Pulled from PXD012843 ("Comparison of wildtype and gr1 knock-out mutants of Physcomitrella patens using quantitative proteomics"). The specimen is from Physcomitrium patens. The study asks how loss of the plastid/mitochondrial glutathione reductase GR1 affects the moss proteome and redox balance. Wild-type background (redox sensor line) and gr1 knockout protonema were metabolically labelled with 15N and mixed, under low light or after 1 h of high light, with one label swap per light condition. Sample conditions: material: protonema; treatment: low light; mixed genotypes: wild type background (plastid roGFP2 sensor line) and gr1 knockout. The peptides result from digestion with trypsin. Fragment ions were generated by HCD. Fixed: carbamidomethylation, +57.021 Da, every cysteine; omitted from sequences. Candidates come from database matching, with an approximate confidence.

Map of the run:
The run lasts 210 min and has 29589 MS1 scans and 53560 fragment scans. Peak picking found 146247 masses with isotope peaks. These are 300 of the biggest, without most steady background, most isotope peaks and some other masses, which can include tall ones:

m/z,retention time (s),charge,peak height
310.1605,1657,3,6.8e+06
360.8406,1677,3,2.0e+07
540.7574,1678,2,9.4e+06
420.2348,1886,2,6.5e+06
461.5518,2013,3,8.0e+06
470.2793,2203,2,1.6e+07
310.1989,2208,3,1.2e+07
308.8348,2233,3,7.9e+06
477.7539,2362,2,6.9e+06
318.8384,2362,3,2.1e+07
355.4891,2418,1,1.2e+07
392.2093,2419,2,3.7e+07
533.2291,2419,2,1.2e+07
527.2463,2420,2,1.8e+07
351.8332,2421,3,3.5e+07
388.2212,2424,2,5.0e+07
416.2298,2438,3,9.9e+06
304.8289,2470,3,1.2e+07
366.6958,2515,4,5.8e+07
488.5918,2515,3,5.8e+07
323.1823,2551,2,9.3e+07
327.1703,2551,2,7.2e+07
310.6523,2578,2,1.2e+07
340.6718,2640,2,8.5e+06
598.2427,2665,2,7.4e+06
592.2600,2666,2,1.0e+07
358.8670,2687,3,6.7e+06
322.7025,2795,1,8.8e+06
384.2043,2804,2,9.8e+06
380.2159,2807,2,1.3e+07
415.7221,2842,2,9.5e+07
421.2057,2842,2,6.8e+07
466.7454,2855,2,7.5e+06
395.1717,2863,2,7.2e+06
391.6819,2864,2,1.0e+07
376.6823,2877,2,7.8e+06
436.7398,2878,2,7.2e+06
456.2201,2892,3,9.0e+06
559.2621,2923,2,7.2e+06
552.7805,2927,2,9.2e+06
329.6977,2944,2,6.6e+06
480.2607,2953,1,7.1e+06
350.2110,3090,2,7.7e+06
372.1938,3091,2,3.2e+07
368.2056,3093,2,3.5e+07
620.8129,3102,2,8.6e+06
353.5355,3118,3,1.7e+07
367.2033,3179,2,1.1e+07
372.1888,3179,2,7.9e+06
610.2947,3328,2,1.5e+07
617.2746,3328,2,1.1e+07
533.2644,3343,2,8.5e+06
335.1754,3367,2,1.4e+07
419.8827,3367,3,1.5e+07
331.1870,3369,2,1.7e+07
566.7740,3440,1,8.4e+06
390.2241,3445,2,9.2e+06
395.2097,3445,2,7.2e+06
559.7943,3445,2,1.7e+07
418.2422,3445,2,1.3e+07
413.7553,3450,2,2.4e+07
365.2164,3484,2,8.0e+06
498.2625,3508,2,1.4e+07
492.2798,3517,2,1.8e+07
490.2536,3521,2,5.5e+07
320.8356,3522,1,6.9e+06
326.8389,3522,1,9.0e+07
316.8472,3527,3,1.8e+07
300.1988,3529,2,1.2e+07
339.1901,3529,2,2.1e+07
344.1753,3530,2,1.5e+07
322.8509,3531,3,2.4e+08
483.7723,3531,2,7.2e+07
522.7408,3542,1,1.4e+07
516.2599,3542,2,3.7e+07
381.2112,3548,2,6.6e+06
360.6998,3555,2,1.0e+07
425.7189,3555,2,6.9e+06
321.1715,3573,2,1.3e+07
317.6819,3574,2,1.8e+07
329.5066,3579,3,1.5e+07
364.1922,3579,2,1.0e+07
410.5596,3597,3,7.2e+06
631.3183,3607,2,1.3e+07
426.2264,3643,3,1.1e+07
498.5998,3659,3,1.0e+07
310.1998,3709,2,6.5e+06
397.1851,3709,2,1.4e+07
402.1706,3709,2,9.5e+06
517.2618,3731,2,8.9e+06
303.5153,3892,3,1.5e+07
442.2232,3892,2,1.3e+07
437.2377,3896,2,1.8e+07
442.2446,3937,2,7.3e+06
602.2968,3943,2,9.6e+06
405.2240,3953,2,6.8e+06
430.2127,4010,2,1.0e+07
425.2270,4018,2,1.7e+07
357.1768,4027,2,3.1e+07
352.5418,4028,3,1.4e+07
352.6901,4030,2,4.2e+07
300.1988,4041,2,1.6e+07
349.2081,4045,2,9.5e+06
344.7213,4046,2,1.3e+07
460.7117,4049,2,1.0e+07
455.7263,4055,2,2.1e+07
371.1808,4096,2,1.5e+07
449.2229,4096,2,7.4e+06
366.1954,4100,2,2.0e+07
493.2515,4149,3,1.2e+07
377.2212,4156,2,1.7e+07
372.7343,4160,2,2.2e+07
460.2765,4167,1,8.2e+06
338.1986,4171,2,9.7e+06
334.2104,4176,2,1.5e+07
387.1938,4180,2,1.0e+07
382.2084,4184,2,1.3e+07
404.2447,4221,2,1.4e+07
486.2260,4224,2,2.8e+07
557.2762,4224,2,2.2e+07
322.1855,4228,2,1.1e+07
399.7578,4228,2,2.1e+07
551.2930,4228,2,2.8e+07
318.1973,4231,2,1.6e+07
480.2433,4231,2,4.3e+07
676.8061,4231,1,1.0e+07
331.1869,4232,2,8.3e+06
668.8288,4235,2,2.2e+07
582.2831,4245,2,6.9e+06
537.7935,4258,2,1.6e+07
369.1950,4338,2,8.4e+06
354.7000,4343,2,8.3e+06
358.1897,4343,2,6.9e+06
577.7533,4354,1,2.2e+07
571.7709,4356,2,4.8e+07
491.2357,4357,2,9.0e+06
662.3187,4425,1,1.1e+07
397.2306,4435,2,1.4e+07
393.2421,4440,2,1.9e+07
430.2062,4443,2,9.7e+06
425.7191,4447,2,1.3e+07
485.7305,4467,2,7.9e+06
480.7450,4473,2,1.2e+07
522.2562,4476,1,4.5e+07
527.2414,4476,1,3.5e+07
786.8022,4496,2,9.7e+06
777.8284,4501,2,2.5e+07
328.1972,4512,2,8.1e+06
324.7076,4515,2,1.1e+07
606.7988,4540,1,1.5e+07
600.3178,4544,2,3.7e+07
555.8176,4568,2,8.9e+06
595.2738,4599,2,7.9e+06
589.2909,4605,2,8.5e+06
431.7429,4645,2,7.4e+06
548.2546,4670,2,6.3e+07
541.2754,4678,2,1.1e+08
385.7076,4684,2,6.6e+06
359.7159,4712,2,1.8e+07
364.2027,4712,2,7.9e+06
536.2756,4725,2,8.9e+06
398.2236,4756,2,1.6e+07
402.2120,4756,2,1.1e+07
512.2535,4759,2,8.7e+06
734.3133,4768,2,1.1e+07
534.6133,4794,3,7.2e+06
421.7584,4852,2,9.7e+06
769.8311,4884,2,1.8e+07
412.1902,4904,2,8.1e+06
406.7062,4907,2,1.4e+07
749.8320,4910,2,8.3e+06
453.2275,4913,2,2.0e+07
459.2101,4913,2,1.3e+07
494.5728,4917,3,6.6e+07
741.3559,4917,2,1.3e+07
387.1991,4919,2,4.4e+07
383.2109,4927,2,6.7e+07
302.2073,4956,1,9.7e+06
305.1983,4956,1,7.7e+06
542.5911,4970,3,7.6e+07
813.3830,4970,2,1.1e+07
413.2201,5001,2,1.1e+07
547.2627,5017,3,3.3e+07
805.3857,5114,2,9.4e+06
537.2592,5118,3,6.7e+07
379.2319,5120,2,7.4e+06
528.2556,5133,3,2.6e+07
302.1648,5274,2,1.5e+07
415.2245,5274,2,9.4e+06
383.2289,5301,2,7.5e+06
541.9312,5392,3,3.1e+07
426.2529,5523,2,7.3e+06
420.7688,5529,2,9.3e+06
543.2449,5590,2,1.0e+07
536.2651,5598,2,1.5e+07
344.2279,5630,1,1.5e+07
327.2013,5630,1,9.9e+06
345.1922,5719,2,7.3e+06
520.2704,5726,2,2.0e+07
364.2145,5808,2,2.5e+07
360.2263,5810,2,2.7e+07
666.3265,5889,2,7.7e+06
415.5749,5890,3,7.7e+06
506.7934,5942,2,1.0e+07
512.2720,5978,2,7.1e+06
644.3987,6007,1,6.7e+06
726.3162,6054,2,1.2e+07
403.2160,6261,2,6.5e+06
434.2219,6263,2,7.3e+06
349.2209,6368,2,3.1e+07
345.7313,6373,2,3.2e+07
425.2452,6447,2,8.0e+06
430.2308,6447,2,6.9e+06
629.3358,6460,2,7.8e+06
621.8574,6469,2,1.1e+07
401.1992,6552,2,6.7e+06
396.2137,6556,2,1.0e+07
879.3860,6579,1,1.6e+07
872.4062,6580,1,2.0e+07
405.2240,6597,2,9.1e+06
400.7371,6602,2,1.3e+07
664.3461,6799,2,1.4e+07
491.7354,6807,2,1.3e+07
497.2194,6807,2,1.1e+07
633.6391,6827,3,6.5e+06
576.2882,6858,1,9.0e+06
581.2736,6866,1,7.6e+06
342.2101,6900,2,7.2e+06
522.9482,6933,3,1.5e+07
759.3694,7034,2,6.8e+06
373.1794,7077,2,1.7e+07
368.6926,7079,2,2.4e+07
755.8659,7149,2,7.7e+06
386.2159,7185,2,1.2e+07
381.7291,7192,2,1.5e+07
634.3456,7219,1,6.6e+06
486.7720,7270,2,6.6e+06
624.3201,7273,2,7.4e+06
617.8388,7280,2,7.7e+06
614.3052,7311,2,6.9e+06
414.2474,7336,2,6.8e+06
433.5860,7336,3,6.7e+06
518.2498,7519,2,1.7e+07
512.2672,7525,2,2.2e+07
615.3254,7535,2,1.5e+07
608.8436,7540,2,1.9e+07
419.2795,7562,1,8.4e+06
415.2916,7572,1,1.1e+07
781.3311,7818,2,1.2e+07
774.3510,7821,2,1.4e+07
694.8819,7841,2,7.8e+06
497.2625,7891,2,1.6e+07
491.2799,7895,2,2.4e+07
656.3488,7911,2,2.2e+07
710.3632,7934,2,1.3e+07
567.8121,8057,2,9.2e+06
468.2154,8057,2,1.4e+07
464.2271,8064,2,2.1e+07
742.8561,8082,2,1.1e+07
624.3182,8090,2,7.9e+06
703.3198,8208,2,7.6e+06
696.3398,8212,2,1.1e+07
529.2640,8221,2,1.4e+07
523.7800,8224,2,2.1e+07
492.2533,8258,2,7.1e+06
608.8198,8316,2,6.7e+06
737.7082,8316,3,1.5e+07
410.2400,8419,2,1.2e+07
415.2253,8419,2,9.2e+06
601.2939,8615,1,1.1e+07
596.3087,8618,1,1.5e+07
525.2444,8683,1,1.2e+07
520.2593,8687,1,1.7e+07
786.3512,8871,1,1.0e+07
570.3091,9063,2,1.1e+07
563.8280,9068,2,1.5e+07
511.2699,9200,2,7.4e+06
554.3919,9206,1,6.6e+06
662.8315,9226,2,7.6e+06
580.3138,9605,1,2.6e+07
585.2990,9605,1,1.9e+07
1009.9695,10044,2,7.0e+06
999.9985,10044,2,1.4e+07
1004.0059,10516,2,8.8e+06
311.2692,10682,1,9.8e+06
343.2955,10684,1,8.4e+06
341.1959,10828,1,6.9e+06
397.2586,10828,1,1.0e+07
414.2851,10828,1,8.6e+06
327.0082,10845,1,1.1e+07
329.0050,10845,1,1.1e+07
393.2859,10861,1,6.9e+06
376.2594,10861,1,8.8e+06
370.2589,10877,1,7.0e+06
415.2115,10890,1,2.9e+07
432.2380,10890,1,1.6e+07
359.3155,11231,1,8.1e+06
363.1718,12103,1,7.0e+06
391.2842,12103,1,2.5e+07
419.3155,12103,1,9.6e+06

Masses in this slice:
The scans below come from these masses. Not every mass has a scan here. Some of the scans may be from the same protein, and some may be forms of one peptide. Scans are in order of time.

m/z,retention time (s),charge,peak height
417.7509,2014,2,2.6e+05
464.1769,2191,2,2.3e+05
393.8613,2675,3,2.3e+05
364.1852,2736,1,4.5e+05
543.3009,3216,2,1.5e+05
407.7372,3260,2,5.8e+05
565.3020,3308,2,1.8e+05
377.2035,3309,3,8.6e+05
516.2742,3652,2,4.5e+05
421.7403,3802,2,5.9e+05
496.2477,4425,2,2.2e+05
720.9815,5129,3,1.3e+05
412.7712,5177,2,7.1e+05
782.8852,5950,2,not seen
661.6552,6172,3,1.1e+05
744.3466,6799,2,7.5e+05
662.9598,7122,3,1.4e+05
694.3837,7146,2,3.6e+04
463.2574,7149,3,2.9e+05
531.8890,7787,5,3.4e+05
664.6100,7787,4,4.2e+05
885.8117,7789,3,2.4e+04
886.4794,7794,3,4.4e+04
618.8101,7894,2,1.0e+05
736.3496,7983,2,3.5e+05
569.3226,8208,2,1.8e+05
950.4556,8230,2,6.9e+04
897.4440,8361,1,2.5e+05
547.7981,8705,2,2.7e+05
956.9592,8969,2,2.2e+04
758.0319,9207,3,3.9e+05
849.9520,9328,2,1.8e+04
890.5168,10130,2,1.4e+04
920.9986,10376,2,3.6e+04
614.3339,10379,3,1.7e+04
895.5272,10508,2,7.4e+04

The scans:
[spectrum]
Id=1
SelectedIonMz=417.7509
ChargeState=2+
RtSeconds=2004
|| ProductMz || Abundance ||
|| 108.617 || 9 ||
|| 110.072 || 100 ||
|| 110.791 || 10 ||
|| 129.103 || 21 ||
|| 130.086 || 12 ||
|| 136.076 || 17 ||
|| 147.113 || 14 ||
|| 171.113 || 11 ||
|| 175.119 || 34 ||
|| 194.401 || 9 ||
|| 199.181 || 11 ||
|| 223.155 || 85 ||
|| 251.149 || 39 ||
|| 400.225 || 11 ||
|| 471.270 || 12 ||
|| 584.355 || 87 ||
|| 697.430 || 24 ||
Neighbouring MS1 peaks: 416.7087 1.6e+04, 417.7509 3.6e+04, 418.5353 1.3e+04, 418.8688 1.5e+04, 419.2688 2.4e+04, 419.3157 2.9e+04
Assignments: 110.072: imm H, 584.355: y6, 223.155: a2, 251.149: b2, 175.119: y1, 697.430: y7, 471.270: y5, 400.225: y4
Proposed peptides:
- HIIAGPAR: 99%
Source protein: FAS1 domain-containing protein (LOC112295742, A0A2K1IWT1)

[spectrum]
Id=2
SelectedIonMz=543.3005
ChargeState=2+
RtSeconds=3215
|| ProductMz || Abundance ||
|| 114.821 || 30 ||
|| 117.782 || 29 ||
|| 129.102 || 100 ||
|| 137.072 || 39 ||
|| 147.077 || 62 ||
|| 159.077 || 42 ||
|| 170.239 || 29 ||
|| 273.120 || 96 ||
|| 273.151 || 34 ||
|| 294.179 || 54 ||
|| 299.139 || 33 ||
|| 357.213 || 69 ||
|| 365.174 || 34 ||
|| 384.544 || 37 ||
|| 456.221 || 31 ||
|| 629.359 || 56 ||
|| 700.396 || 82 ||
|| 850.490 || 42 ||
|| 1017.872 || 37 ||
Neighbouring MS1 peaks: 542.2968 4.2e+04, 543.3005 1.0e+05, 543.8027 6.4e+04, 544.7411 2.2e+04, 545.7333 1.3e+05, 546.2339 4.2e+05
Assignments: 273.120: b3, 700.396: y7, 357.213: y3, 147.077: y1, 629.359: y6, 159.077: b2
Proposed peptides:
- TGNLASGKPIQ: 99%
Source protein: Pyruvate kinase (PHYPA_031193, A0A2K1I9U4)

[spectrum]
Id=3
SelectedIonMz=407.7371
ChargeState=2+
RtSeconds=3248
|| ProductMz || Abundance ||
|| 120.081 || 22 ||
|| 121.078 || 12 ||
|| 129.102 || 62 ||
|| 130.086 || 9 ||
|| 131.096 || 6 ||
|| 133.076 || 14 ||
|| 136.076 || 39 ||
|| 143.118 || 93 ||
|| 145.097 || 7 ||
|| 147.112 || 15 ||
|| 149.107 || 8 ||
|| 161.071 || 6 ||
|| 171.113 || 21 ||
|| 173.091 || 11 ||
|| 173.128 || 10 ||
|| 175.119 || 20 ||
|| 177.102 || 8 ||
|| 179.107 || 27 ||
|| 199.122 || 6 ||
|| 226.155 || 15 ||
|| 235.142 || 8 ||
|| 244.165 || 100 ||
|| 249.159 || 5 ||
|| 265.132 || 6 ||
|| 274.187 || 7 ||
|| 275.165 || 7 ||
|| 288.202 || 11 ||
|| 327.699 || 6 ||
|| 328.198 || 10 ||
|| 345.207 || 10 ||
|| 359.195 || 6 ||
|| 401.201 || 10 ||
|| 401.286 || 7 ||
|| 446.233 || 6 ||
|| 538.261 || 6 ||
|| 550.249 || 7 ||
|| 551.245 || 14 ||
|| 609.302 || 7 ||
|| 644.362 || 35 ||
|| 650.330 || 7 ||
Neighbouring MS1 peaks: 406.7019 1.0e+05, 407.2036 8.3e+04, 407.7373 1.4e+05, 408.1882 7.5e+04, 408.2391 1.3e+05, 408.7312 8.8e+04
Assignments: 244.165: y2, 143.118: a2, 129.102: y1-H2O, 644.362: y6, 171.113: b2, 147.112: y1, 226.155: y2-H2O, 173.091: int TA, 401.201: int TALD, 130.086: y1-NH3, 145.097: int TA-CO, 359.195: y3
Proposed peptides:
- AVTALDPK: 98%
Source protein: a variant or close relative of Phosphoribulokinase (LOC112295939, A0A2K1IYD5)

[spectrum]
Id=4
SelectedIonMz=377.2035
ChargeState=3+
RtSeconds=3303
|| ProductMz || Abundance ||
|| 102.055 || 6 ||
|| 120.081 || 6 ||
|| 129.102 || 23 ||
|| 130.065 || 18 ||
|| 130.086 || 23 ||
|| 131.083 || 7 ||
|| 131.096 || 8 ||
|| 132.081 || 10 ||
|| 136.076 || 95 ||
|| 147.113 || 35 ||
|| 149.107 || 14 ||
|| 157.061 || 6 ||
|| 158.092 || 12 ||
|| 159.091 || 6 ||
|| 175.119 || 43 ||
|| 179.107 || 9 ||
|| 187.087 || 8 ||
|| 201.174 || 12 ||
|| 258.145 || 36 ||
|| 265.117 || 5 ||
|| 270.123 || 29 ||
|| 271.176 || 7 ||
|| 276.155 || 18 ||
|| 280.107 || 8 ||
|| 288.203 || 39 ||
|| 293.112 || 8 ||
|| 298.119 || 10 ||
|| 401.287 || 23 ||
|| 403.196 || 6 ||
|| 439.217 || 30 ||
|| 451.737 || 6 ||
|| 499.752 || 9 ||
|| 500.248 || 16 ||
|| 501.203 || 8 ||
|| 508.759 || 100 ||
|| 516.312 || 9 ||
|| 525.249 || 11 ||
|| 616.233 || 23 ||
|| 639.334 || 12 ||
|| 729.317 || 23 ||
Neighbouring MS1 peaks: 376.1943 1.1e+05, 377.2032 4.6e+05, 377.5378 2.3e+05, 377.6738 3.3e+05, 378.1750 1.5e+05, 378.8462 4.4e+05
Assignments: 508.759: y8++, 175.119: y1, 288.203: y2, 729.317: b6, 401.287: y3, 500.248: y8-NH3++, 158.092: y1-NH3, 499.752: y8-H2O++, 516.312: y4, 501.203: int NRDD, 271.176: y2-NH3, 451.737: y7++
Proposed peptides:
- LNRDDDIIR: 99%
Source protein: Plastid ribosomal protein S6 (LOC112292745, A0A2K1JDI7)

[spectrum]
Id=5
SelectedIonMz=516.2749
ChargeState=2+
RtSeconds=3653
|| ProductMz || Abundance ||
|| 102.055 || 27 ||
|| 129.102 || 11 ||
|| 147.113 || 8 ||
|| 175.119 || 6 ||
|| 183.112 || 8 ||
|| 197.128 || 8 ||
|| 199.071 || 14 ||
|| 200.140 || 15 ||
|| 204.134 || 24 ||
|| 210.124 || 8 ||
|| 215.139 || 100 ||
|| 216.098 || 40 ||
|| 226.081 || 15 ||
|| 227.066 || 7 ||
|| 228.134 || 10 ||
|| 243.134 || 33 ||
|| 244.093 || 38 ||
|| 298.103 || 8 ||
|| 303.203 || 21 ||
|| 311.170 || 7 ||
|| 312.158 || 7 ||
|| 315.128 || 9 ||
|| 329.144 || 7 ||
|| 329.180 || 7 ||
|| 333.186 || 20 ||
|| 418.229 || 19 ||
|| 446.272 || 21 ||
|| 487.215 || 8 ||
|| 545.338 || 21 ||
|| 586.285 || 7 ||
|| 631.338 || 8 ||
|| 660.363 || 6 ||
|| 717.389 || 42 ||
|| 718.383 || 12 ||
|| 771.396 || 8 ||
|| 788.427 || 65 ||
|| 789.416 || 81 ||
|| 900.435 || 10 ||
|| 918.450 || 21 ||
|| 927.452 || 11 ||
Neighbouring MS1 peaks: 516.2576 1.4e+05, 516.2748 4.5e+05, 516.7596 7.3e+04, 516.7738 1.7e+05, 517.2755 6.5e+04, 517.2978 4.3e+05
Assignments: 215.139: a2, 789.416: y8, 216.098: int TN, 243.134: b2, 102.055: imm E, 204.134: y2, 303.203: y3, 918.450: y9, 418.229: y4, 129.102: y1-H2O, 900.435: y9-H2O, 147.113: y1, 771.396: y8-H2O, 631.338: y6, 329.144: int NVD
Proposed peptides:
- LEGTNVDVGK: 99%
Source protein: Succinate--CoA ligase [ADP-forming] subunit beta, mitochondrial (LOC112273605, A0A2K1IU67)
Probably co-isolated: NEAGDVIGTR (2+, m/z 516.26): 175.119: y1, 244.093: b2, 315.128: b3, 333.186: y3, 446.272: y4, 545.338: y5, 660.363: y6, 717.389: y7, 788.427: y8

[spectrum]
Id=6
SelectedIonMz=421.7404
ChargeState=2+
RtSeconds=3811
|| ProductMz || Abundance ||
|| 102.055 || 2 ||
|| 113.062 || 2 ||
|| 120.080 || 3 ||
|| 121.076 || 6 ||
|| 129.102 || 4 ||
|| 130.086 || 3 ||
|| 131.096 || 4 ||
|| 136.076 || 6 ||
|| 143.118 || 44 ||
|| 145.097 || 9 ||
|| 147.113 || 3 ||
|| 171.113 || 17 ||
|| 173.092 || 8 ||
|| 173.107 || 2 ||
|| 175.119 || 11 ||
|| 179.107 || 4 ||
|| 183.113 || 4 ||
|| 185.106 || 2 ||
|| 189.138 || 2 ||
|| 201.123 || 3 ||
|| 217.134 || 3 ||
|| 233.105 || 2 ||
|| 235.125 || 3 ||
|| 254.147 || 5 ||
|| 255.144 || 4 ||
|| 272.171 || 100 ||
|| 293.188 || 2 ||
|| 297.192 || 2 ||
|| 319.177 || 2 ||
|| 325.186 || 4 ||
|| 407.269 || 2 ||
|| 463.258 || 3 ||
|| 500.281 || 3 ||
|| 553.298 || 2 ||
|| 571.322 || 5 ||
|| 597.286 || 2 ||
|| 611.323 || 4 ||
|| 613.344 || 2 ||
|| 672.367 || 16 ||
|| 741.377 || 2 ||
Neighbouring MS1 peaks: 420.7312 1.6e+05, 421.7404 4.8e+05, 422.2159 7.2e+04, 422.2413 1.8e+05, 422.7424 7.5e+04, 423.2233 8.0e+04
Assignments: 272.171: y2, 143.118: a2, 171.113: b2, 672.367: y6, 175.119: y1, 145.097: int TA-CO, 173.092: int TA, 571.322: y5, 254.147: b3-H2O, 183.113: int VT-H2O, 325.186: b4-H2O, 255.144: y2-NH3, 500.281: y4, 201.123: int VT, 553.298: b6-H2O
Proposed peptides:
- AVTALDPR: 99%
Source protein: Phosphoribulokinase (LOC112295939, A0A2K1IYD5)

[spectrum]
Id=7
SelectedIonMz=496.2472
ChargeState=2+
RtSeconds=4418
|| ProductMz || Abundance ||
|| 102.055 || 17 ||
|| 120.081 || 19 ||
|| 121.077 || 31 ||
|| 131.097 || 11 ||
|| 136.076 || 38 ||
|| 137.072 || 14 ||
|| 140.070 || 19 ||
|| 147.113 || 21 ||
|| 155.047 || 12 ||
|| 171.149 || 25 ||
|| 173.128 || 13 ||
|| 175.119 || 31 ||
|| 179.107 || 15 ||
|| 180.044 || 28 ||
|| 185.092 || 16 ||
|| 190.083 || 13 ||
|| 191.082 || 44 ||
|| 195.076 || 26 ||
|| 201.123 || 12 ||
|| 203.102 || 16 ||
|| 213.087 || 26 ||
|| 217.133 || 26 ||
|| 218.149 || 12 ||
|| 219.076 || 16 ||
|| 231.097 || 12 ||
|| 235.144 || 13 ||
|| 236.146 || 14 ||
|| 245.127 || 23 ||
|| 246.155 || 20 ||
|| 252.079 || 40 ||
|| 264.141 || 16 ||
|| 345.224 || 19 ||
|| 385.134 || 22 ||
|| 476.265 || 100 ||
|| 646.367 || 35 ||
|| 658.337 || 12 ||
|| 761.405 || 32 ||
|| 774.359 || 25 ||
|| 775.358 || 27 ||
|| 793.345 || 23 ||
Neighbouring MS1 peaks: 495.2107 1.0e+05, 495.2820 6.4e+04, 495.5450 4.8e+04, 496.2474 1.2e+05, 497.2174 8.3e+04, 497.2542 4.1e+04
Assignments: 476.265: y4, 646.367: y6, 761.405: y7, 175.119: y1, 213.087: b2-H2O, 385.134: b4-H2O, 246.155: y2, 345.224: y3, 102.055: a1, 203.102: a2, 231.097: b2
Proposed peptides:
- ETDGIMVAR: 99%
Source protein: a variant or close relative of Pyruvate kinase (PHYPA_031193, A0A2K1I9U4)

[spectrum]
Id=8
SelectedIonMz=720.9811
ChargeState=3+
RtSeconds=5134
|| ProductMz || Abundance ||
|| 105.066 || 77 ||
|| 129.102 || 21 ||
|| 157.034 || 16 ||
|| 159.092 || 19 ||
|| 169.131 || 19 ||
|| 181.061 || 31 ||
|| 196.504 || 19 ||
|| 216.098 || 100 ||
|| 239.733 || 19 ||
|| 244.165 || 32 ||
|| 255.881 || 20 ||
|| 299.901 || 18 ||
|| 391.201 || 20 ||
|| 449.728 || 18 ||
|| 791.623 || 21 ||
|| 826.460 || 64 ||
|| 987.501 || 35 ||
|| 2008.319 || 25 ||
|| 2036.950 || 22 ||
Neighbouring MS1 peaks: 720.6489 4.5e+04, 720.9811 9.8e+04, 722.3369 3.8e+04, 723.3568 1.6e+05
Assignments: 216.098: b2, 826.460: y7, 244.165: y2, 129.102: y1-H2O, 159.092: imm W
Proposed peptides:
- SQWDDEDAEEEPVEEKPK at M+1: 60%
- something unlisted: 40%
Source protein: Eukaryotic translation initiation factor 3 subunit J (LOC112281796, A9TBZ8), if the peptide is right

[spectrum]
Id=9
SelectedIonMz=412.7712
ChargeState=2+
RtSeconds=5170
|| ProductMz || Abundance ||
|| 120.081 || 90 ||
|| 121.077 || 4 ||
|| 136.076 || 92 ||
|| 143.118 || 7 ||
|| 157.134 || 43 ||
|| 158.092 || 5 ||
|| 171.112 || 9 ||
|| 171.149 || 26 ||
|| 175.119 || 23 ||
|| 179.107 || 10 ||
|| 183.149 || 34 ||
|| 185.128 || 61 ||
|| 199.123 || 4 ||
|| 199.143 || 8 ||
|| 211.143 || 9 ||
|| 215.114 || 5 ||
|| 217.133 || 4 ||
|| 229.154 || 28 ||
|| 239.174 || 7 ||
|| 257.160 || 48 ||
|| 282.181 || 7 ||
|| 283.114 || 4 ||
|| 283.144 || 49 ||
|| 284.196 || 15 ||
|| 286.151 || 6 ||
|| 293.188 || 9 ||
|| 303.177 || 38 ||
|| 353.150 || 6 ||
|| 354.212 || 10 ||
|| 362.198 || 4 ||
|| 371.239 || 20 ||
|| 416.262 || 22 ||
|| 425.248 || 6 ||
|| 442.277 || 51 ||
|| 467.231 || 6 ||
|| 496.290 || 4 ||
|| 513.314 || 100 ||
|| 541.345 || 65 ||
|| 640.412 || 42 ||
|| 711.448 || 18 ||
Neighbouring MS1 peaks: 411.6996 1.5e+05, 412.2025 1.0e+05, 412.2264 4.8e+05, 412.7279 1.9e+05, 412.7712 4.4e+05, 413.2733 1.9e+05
Assignments: 541.345: y5, 185.128: b2, 442.277: y4, 257.160: y2-NH3, 157.134: a2, 640.412: y6, 171.149: int VV-CO, 175.119: y1, 371.239: y3, 711.448: y7, 284.196: b3, 354.212: y3-NH3, 171.112: int AV, 199.143: int VV, 143.118: int AV-CO, 425.248: y4-NH3, 158.092: y1-NH3
Proposed peptides:
- LAVVAPVR: 99%
Source protein: Galactose oxidase-like Early set domain-containing protein (LOC112294628, A9T6J0)

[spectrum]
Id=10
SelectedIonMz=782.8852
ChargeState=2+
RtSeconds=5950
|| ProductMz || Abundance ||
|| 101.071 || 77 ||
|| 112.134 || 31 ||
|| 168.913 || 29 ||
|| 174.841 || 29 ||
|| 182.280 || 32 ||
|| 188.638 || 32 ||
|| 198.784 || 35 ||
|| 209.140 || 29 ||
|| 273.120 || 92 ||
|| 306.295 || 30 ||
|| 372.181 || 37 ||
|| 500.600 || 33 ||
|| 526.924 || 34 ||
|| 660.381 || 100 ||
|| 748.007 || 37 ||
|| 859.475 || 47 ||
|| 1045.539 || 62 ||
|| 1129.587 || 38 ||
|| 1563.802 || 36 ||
Assignments: 660.381: y5, 273.120: b3, 101.071: imm Q, 1045.539: y9, 859.475: y7
Proposed peptides:
- SGQVM[+15.9949]ADAQPIFQR at M+1: 90%
Source protein: methionine--tRNA ligase (LOC112292316, A9SCS9)

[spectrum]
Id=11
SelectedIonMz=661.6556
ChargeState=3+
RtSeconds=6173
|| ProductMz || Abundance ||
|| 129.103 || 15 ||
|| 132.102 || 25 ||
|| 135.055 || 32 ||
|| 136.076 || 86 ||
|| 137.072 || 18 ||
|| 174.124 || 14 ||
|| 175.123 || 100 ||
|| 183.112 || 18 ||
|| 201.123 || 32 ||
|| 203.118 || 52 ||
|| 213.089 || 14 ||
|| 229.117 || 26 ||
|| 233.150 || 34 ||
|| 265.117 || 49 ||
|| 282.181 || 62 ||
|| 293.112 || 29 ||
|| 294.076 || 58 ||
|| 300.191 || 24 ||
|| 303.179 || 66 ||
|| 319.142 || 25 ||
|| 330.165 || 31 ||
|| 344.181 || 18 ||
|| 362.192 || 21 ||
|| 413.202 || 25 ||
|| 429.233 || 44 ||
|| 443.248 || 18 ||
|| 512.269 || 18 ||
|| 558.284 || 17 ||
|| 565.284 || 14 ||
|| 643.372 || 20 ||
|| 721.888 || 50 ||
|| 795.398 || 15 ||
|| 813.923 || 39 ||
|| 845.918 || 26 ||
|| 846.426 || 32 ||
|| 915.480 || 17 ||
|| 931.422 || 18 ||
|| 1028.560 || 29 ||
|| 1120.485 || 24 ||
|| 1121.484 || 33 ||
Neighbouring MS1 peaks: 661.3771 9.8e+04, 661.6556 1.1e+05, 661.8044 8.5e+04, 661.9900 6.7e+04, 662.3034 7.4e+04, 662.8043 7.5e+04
Assignments: 136.076: imm Y, 303.179: y2, 721.888: y12++, 265.117: a2, 813.923: y14-CH4SO++, 846.426: y14++ 13C, 330.165: int DIT, 293.112: b2, 845.918: y14++, 344.181: int ITE, 795.398: y13++, 565.284: y9++
Proposed peptides:
- YETM[+15.9949]TVLRPDITEDQR: 90%
Source protein: Plastid ribosomal protein S6 (LOC112292745, A0A2K1JDI7)

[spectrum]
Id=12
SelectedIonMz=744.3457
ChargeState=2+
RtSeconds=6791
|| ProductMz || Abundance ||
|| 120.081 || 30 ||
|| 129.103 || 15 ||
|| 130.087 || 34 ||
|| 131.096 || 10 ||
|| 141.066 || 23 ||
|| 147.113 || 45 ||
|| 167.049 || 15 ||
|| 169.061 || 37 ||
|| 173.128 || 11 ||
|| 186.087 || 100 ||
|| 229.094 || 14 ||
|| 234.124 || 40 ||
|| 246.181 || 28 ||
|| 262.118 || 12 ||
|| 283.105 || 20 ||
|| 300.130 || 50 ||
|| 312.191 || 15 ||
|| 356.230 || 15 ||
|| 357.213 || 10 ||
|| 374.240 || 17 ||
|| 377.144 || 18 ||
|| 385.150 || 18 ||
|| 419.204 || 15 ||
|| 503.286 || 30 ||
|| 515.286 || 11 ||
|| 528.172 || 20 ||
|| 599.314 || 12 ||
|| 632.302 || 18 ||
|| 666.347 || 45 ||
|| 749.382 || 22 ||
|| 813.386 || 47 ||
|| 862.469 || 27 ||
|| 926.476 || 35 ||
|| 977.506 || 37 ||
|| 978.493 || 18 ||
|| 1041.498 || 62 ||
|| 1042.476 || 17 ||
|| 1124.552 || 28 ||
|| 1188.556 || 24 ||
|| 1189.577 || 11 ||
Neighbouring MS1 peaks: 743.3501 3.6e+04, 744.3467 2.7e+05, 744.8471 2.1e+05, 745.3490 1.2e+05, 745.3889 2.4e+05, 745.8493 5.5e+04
Assignments: 186.087: b2, 1041.498: y8, 300.130: b3, 813.386: y6, 666.347: y5, 147.113: y1, 234.124: int NF-CO, 169.061: b2-NH3, 926.476: y7, 130.087: y1-NH3, 503.286: y4, 120.081: imm F, 246.181: y2, 862.469: y7-CH4SO, 1188.556: y9, 749.382: y6-CH4SO, 283.105: b3-NH3, 377.144: int NFD, 374.240: y3, 129.103: y1-H2O, 356.230: y3-H2O, 229.094: int NN, 262.118: int NF, 357.213: y3-NH3
Proposed peptides:
- ANNFDLM[+15.9949]YEQVK: 99%
Source protein: Phosphoribulokinase (LOC112295939, A0A2K1IYD5)

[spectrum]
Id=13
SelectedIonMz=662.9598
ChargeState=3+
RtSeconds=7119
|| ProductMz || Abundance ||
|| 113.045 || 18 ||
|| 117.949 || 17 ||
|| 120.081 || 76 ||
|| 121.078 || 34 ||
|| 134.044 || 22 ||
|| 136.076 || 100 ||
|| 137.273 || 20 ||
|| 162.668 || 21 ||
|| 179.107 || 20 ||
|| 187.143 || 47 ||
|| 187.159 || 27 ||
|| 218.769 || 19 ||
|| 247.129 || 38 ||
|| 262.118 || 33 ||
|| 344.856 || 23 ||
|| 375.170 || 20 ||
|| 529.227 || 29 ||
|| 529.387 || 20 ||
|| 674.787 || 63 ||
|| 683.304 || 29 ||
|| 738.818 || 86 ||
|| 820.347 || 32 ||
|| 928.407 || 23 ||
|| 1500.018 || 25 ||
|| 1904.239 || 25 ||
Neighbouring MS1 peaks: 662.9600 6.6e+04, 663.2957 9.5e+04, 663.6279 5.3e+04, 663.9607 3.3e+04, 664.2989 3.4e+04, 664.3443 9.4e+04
Assignments: 136.076: imm Y, 738.818: b12++, 120.081: imm F, 674.787: b11++, 247.129: y2, 262.118: b2, 820.347: b13++, 529.227: b9++, 928.407: b8, 134.044: y1
Proposed peptides:
- FNFSHGTHEYQQYTLD: 99%
Source protein: Pyruvate kinase (PHYPA_031193, A0A2K1I9U4)

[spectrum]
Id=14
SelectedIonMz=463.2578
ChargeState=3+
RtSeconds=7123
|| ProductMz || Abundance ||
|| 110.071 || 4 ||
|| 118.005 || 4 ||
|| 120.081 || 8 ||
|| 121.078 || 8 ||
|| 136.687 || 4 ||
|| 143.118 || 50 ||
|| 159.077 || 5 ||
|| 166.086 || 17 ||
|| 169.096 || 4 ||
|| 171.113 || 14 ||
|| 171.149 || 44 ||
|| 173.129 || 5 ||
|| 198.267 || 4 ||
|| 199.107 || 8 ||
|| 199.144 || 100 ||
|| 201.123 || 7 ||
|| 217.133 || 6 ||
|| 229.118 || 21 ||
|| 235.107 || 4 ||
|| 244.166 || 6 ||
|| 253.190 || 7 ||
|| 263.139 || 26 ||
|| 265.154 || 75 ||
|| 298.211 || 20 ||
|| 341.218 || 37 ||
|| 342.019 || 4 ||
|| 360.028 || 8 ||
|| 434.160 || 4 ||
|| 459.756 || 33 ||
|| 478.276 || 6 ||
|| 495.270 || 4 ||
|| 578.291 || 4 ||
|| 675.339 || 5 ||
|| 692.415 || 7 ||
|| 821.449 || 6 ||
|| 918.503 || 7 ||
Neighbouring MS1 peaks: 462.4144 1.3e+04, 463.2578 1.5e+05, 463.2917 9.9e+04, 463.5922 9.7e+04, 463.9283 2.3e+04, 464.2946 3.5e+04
Assignments: 143.118: a2, 341.218: y3, 459.756: y8++, 171.113: b2, 692.415: y6, 918.503: y8, 244.166: y2, 821.449: y7, 478.276: y4, 578.291: int PETIH, 495.270: y9++, 110.071: imm H
Proposed peptides:
- GLLDAPETIHPPK: 99%
Source protein: Phosphoribulokinase (LOC112295939, A0A2K1IYD5)

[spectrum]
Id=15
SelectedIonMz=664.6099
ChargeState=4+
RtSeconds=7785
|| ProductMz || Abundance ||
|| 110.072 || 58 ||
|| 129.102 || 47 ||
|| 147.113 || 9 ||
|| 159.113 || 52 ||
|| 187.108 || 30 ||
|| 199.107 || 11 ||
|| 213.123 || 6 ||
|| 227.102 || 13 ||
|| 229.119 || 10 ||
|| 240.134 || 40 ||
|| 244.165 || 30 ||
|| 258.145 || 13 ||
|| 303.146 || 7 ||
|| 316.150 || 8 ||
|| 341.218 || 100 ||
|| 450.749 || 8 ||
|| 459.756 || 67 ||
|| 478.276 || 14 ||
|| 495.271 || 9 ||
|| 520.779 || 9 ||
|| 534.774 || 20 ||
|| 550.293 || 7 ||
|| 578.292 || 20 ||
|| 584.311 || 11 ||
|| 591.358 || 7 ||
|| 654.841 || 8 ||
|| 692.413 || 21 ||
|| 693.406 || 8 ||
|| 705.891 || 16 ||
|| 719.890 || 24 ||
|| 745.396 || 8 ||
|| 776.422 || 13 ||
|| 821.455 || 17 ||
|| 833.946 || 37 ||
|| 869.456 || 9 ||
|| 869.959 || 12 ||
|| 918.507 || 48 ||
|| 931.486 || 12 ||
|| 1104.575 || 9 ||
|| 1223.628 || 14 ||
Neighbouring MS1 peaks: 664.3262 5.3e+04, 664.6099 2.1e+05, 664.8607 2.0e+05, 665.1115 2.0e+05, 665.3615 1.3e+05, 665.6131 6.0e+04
Against scan 14, the neutral mass is about 1267.66 Da heavier. Shared peaks include that scan's y2, y3, y4, y6, y7, y8, y8++ and y9++.
Assignments: 341.218: y3, 459.756: y8++, 110.072: imm H, 159.113: a2, 918.507: y8, 129.102: y1-H2O, 240.134: int EK-H2O, 833.946: b15++, 244.165: y2, 187.108: b2, 719.890: b13++, 692.413: y6, 578.292: int PETIH, 534.774: b9++, 821.455: y7, 478.276: y4, 227.102: int PE, 776.422: b14++, 258.145: int EK, 931.486: b8, 869.959: b16++ 13C, 199.107: int PE-CO, 584.311: b10++, 229.119: int VE, 869.456: b16++, 1104.575: y10, 147.113: y1, 495.271: y9++, 654.841: b12-NH3++, 450.749: y8-H2O++, 316.150: b3, 591.358: y5
Proposed peptides:
- SVEKPIYNHVTGLLDAPETIHPPK: 99%
Source protein: Phosphoribulokinase (LOC112295939, A0A2K1IYD5)

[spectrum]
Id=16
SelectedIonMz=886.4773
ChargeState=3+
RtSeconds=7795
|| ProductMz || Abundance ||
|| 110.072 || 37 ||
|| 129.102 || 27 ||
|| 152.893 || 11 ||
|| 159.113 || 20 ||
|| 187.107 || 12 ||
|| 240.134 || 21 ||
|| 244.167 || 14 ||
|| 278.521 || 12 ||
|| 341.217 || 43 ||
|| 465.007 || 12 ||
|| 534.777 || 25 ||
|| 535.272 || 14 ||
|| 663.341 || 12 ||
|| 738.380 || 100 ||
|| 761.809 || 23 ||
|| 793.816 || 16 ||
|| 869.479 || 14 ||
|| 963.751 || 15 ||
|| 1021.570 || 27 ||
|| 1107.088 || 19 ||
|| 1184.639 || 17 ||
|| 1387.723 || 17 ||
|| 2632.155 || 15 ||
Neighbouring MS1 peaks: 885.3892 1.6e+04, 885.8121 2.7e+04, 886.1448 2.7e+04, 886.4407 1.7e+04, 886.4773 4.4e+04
Assignments: 341.217: y3, 110.072: imm H, 129.102: y1-H2O, 534.777: b9++, 159.113: a2, 869.479: b16++, 244.167: y2, 663.341: b12++, 187.107: b2
Proposed peptides:
- SVEKPIYNHVTGLLDAPETIHPPK at M+2: 65%
- SVEKPIYN[+0.9840]HVTGLLDAPETIHPPK at M+1: 25%
Either deamidation, or the instrument picked a heavier isotope.
Source protein: Phosphoribulokinase (LOC112295939, A0A2K1IYD5)

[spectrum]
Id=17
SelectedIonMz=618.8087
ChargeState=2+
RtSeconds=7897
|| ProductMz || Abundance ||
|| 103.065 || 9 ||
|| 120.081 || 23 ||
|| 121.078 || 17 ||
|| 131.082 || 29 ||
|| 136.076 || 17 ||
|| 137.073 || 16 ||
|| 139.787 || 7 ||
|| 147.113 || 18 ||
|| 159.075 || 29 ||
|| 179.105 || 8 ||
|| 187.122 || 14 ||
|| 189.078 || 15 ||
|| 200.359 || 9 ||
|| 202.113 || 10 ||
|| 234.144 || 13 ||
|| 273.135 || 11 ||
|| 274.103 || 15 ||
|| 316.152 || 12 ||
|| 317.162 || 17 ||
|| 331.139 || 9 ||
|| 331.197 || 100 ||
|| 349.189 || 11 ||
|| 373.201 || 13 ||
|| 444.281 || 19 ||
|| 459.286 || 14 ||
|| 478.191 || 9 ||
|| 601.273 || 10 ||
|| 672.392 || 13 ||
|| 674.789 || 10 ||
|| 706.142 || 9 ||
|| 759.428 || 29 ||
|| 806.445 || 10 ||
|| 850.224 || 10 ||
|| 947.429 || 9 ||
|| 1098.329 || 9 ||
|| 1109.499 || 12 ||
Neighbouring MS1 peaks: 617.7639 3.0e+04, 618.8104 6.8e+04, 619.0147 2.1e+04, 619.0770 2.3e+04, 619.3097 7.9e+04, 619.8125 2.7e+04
Assignments: 331.197: y3, 759.428: y7, 131.082: a2, 159.075: b2, 120.081: imm F, 444.281: y4, 147.113: y1, 274.103: b3, 672.392: y6, 234.144: y2, 316.152: int SLD, 478.191: b5
Proposed peptides:
- TGDGFSLDIPSK: 99%
Source protein: 23 kDa subunit of oxygen evolving system of photosystem II (LOC112278047, A9SBL7)

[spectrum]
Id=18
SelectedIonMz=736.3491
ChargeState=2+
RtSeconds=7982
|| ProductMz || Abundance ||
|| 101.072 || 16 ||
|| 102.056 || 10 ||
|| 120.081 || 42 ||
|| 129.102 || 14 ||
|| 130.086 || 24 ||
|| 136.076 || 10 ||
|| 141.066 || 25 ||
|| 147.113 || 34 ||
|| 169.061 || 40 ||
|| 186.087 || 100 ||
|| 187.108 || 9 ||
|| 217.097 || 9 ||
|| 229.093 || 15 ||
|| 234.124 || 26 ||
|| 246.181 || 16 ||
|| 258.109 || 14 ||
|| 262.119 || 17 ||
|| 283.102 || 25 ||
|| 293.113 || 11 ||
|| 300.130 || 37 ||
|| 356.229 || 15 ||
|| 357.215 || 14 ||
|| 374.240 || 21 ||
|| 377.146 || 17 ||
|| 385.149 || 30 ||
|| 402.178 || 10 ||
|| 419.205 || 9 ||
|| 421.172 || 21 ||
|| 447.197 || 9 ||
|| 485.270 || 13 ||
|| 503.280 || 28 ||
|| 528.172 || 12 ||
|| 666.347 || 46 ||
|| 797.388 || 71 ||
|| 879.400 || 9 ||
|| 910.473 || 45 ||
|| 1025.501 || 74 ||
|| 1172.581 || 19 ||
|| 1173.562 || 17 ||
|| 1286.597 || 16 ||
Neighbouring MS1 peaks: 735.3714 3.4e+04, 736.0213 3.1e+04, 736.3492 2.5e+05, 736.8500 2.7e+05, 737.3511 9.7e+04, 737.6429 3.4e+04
Relative to scan 12, the neutral mass is about 15.99 Da lighter. The peaks in common include scan 12's b2, b3, y1, y2, y3, y4 and y5. Shifted by that mass: scan 12's y6 to 797.388, y7 to 910.473, y8 to 1025.501, y9 to 1172.581.
Assignments: 186.087: b2, 1025.501: y8, 797.388: y6, 666.347: y5, 910.473: y7, 120.081: imm F, 169.061: b2-NH3, 300.130: b3, 147.113: y1, 503.280: y4, 234.124: int NF-CO, 283.102: b3-NH3, 130.086: y1-NH3, 374.240: y3, 421.172: int YEQ, 1172.581: y9, 377.146: int NFD, 262.119: int NF, 101.072: imm Q, 246.181: y2, 1286.597: y10, 356.229: y3-H2O, 229.093: int NN, 129.102: y1-H2O, 357.215: y3-NH3, 258.109: int EQ, 485.270: y4-H2O, 293.113: int YE, 136.076: imm Y, 102.056: imm E, 419.205: a4, 447.197: b4
Proposed peptides:
- ANNFDLMYEQVK: 99%
Source protein: Phosphoribulokinase (LOC112295939, A0A2K1IYD5)

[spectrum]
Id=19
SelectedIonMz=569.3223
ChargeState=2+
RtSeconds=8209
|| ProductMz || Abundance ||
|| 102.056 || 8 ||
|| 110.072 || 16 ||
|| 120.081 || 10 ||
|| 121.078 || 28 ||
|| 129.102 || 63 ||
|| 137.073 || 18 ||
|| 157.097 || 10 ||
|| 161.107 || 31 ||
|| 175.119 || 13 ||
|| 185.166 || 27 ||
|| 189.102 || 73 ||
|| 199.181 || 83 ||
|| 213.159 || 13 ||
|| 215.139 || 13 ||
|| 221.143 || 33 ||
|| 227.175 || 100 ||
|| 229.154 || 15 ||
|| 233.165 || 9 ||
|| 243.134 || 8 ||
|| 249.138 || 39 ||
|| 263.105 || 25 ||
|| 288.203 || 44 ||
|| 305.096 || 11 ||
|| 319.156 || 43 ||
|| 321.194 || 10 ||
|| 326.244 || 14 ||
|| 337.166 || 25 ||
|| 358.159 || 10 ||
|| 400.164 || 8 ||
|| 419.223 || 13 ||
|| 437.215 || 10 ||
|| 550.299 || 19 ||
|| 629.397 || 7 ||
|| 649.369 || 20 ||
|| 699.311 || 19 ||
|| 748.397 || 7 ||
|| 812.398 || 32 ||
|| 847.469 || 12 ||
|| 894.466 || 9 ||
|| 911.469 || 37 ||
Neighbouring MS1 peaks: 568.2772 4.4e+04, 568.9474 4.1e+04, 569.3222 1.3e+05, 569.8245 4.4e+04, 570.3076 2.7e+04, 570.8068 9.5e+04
Assignments: 227.175: b2, 199.181: a2, 911.469: y8, 812.398: y7, 263.105: y2, 699.311: y6, 110.072: imm H, 326.244: b3, 847.469: y8-CH4SO, 437.215: int EGLH, 102.056: imm E, 400.164: y3, 748.397: y7-CH4SO
Proposed peptides:
- ILVIEGLHPM[+15.9949]: 98%
Source protein: Phosphoribulokinase (LOC112295939, A0A2K1IYD5)

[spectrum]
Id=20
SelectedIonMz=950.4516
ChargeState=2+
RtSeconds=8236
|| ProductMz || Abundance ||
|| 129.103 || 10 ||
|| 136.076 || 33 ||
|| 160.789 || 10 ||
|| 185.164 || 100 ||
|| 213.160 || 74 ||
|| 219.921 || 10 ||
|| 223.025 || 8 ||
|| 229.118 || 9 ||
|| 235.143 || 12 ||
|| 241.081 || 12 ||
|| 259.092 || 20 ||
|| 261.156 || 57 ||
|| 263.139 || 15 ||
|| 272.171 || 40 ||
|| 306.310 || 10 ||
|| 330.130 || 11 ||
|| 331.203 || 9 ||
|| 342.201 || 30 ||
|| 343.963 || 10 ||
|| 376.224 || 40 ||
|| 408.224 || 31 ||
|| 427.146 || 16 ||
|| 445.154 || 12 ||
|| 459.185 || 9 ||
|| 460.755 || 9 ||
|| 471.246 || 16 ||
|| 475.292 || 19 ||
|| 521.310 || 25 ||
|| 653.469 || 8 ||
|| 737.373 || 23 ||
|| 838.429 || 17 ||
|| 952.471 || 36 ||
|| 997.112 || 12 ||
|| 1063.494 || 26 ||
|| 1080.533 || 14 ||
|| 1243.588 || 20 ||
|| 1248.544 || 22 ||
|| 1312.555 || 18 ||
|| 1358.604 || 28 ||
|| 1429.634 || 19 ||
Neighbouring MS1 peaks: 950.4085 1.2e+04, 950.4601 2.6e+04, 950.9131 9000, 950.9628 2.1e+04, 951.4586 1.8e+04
Assignments: 185.164: a2, 213.160: b2, 261.156: y3, 952.471: y9, 136.076: imm Y, 408.224: y4, 342.201: b3, 1358.604: y12, 1063.494: y10-NH3, 521.310: y5, 737.373: y7, 259.092: int EE, 1243.588: y11, 1429.634: y13, 838.429: y8, 471.246: b4, 1080.533: y10, 241.081: int EE-H2O, 445.154: int EEAD, 330.130: int EEA, 129.103: y1-H2O, 229.118: int VE
Proposed peptides:
- LVEEADYQNTSELFGGK: 99%
Source protein: Eukaryotic translation initiation factor 3 subunit J (LOC112281796, A9TBZ8)

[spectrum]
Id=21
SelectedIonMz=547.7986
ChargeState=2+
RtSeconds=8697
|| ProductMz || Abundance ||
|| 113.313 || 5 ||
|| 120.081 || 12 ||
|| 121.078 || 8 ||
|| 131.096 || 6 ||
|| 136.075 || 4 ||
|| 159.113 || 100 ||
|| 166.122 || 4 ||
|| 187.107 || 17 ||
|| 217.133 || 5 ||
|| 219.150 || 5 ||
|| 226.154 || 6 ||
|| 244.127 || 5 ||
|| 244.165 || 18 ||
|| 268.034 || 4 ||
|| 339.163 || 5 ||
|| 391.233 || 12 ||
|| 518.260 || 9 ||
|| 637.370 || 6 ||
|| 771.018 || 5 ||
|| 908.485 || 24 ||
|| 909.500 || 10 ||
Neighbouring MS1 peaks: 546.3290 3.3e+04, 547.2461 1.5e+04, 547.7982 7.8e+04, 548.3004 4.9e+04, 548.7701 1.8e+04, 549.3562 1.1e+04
Assignments: 159.113: a2, 908.485: y8, 244.165: y2, 187.107: b2, 391.233: y3, 120.081: imm F, 637.370: y5, 226.154: y2-H2O, 244.127: b3
Proposed peptides:
- SVGDVFVFPK: 99%
Source protein: Germin-like protein (LOC112275806, A0A7I3ZHZ8)

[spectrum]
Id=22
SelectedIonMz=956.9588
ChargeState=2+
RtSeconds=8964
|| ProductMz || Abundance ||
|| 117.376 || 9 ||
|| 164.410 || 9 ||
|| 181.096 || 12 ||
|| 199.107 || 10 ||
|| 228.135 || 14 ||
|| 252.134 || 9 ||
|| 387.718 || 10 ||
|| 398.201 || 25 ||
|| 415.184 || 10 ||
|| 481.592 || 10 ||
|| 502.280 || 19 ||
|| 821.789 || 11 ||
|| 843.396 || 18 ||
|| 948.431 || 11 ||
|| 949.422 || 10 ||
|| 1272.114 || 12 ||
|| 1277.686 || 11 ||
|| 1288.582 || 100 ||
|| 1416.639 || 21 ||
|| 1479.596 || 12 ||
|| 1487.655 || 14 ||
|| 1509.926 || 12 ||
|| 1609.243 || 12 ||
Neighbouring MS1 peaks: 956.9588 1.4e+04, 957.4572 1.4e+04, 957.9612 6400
Assignments: 1288.582: y11, 398.201: int PTAGA, 1416.639: y13, 502.280: y4, 843.396: y16++, 228.135: b2, 181.096: int PT-H2O, 948.431: y8, 199.107: int PT
Proposed peptides:
- INPTAGAPGWAMEDMPVR: 90%
Source protein: Galactose oxidase-like Early set domain-containing protein (LOC112294628, A9T6J0)

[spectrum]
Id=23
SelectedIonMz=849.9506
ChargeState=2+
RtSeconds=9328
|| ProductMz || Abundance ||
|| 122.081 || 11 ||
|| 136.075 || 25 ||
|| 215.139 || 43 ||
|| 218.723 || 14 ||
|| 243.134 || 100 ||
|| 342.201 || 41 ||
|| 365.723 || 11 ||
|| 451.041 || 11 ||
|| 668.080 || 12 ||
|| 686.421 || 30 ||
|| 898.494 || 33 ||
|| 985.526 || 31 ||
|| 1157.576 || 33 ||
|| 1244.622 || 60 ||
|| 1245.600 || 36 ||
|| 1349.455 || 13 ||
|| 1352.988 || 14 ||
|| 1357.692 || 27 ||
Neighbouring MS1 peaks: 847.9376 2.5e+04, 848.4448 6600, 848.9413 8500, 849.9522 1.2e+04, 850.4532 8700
Assignments: 243.134: b2, 1244.622: y12, 215.139: a2, 342.201: b3, 1157.576: y11, 898.494: y8, 985.526: y9, 686.421: y6, 1357.692: y13
Proposed peptides:
- ELVLSGDSPDGLVELR: 90%
Source protein: VWFA domain-containing protein (LOC112294656, A9RSX3)

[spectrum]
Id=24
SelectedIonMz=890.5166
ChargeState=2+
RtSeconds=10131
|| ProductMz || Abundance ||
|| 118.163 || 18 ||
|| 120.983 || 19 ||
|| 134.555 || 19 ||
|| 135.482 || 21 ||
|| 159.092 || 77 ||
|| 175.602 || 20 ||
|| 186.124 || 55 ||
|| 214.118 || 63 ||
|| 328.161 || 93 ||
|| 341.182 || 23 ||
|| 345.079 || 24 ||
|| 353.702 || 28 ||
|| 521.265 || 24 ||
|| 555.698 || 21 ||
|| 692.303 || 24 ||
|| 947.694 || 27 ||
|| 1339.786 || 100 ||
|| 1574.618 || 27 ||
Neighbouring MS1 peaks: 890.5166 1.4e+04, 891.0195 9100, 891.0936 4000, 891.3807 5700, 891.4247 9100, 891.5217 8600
Assignments: 1339.786: y13, 328.161: b3, 214.118: b2, 186.124: a2, 521.265: b5-NH3
Proposed peptides:
- NVNLPGVVVDLPTITTK: 60%
- something unlisted: 40%
Source protein: a variant or close relative of Pyruvate kinase (PHYPA_031193, A0A2K1I9U4), if the peptide is right

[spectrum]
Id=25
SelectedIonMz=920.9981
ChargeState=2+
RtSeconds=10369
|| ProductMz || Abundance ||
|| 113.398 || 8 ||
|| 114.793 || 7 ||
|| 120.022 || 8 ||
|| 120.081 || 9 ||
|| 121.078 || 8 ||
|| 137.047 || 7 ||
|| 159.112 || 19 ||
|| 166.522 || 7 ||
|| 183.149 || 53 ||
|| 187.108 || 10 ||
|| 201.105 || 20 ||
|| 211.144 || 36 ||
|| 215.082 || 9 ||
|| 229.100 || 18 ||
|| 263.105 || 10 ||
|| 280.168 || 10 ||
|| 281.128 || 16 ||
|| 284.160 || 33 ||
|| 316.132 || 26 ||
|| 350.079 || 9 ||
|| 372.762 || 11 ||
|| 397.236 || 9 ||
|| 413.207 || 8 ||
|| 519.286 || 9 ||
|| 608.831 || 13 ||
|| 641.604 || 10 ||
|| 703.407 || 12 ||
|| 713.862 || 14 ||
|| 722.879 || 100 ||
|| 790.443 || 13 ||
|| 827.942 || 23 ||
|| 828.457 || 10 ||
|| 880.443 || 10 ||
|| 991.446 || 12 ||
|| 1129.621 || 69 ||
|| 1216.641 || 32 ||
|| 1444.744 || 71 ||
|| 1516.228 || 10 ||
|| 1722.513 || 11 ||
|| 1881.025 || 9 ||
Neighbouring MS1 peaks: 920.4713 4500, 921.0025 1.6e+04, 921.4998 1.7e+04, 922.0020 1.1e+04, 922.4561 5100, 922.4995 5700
Assignments: 722.879: y14++, 1444.744: y14, 1129.621: y11, 183.149: int PL-CO, 211.144: int PL, 284.160: b3, 1216.641: y12, 316.132: int PMS, 827.942: y16++, 201.105: int PM-CO, 159.112: a2, 229.100: int PM, 713.862: y14-H2O++, 608.831: y12++, 790.443: y8, 703.407: y7, 187.108: b2, 519.286: y5
Proposed peptides:
- SVPLPMSPLESLASSAVR: 90%
Source protein: Pyruvate kinase (PHYPA_031193, A0A2K1I9U4)

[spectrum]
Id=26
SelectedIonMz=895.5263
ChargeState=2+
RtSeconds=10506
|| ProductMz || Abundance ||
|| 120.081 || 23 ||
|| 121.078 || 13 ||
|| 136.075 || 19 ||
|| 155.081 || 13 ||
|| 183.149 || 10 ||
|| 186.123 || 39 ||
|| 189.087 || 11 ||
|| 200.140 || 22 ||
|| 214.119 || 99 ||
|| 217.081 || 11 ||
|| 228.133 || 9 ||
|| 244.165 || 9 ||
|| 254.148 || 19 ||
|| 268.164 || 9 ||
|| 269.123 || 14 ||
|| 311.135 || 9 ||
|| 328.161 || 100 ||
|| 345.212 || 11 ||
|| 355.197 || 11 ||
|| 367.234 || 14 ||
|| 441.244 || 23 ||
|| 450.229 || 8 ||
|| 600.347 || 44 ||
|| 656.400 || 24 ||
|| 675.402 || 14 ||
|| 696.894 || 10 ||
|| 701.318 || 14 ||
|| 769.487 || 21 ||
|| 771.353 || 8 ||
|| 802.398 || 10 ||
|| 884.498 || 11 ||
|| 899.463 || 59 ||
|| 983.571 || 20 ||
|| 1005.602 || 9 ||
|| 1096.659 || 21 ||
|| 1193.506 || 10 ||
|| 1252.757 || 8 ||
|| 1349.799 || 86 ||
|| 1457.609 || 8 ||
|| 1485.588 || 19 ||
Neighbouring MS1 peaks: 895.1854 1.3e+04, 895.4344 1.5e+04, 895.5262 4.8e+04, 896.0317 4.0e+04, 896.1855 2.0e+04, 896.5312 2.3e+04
Assignments: 328.161: b3, 214.119: b2, 1349.799: y13, 186.123: a2, 656.400: y6, 441.244: b4, 200.140: int NL-CO, 1096.659: y10, 769.487: y7, 983.571: y9, 254.148: int PGV, 675.402: y13++, 367.234: int LPGV, 155.081: int PG, 884.498: y8, 345.212: y3, 244.165: y2, 311.135: b3-NH3, 228.133: int NL, 268.164: int LPG, 1252.757: y12
Proposed peptides:
- NVNLPGVIVDLPTITPK: 99%
Source protein: Pyruvate kinase (PHYPA_031193, A0A2K1I9U4)

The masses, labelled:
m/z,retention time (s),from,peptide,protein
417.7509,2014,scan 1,HIIAGPAR,FAS1 domain-containing protein (A0A2K1IWT1)
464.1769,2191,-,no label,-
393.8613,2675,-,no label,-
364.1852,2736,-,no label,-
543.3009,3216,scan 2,TGNLASGKPIQ,Pyruvate kinase (A0A2K1I9U4)
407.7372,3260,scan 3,AVTALDPK,a variant or close relative of Phosphoribulokinase (A0A2K1IYD5)
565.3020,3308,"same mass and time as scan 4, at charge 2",LNRDDDIIR,Plastid ribosomal protein S6 (A0A2K1JDI7)
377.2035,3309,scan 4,LNRDDDIIR,Plastid ribosomal protein S6 (A0A2K1JDI7)
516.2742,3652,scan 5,LEGTNVDVGK,"Succinate--CoA ligase [ADP-forming] subunit beta, mitochondrial (A0A2K1IU67)"
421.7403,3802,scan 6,AVTALDPR,Phosphoribulokinase (A0A2K1IYD5)
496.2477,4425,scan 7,ETDGIMVAR,a variant or close relative of Pyruvate kinase (A0A2K1I9U4)
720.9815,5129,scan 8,SQWDDEDAEEEPVEEKPK at M+1 (uncertain),"Eukaryotic translation initiation factor 3 subunit J (A9TBZ8), if the peptide is right"
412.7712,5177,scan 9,LAVVAPVR,Galactose oxidase-like Early set domain-containing protein (A9T6J0)
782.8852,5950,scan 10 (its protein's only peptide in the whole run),SGQVM[+15.9949]ADAQPIFQR at M+1,methionine--tRNA ligase (A9SCS9) (rests on one peptide)
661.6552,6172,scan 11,YETM[+15.9949]TVLRPDITEDQR,Plastid ribosomal protein S6 (A0A2K1JDI7)
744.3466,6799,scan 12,ANNFDLM[+15.9949]YEQVK,Phosphoribulokinase (A0A2K1IYD5)
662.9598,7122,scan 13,FNFSHGTHEYQQYTLD,Pyruvate kinase (A0A2K1I9U4)
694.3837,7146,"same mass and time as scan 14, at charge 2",GLLDAPETIHPPK,Phosphoribulokinase (A0A2K1IYD5)
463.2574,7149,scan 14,GLLDAPETIHPPK,Phosphoribulokinase (A0A2K1IYD5)
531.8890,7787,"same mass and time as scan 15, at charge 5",SVEKPIYNHVTGLLDAPETIHPPK,Phosphoribulokinase (A0A2K1IYD5)
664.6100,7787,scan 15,SVEKPIYNHVTGLLDAPETIHPPK,Phosphoribulokinase (A0A2K1IYD5)
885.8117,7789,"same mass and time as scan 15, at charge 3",SVEKPIYNHVTGLLDAPETIHPPK,Phosphoribulokinase (A0A2K1IYD5)
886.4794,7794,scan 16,SVEKPIYNHVTGLLDAPETIHPPK at M+2 (uncertain),Phosphoribulokinase (A0A2K1IYD5)
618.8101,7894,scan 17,TGDGFSLDIPSK,23 kDa subunit of oxygen evolving system of photosystem II (A9SBL7)
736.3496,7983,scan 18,ANNFDLMYEQVK,Phosphoribulokinase (A0A2K1IYD5)
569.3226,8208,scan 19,ILVIEGLHPM[+15.9949],Phosphoribulokinase (A0A2K1IYD5)
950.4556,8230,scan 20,LVEEADYQNTSELFGGK,Eukaryotic translation initiation factor 3 subunit J (A9TBZ8)
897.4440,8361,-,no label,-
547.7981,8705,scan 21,SVGDVFVFPK,Germin-like protein (A0A7I3ZHZ8)
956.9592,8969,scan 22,INPTAGAPGWAMEDMPVR,Galactose oxidase-like Early set domain-containing protein (A9T6J0)
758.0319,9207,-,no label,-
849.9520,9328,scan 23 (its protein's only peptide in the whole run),ELVLSGDSPDGLVELR,VWFA domain-containing protein (A9RSX3) (rests on one peptide)
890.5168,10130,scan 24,NVNLPGVVVDLPTITTK (uncertain),"a variant or close relative of Pyruvate kinase (A0A2K1I9U4), if the peptide is right"
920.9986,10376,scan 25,SVPLPMSPLESLASSAVR,Pyruvate kinase (A0A2K1I9U4)
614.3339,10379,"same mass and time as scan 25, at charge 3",SVPLPMSPLESLASSAVR,Pyruvate kinase (A0A2K1I9U4)
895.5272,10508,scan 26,NVNLPGVIVDLPTITPK,Pyruvate kinase (A0A2K1I9U4)

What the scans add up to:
- Scans 2, 7, 13, 25 and 26: 5 peptides of Pyruvate kinase (PHYPA_031193, A0A2K1I9U4) or of its close relatives. Scan 24 may belong here too.
- Scans 3, 6, 12, 14, 15, 16, 18 and 19: 6 peptides of Phosphoribulokinase (LOC112295939, A0A2K1IYD5) or of its close relatives.
- Scans 4 and 11: 2 peptides of Plastid ribosomal protein S6 (LOC112292745, A0A2K1JDI7). These scans cover residues 101-116 and 185-193 of its 201 residues.
- Scans 9 and 22: 2 peptides of Galactose oxidase-like Early set domain-containing protein (LOC112294628, A9T6J0). These scans cover residues 302-319 and 484-491 of its 533 residues.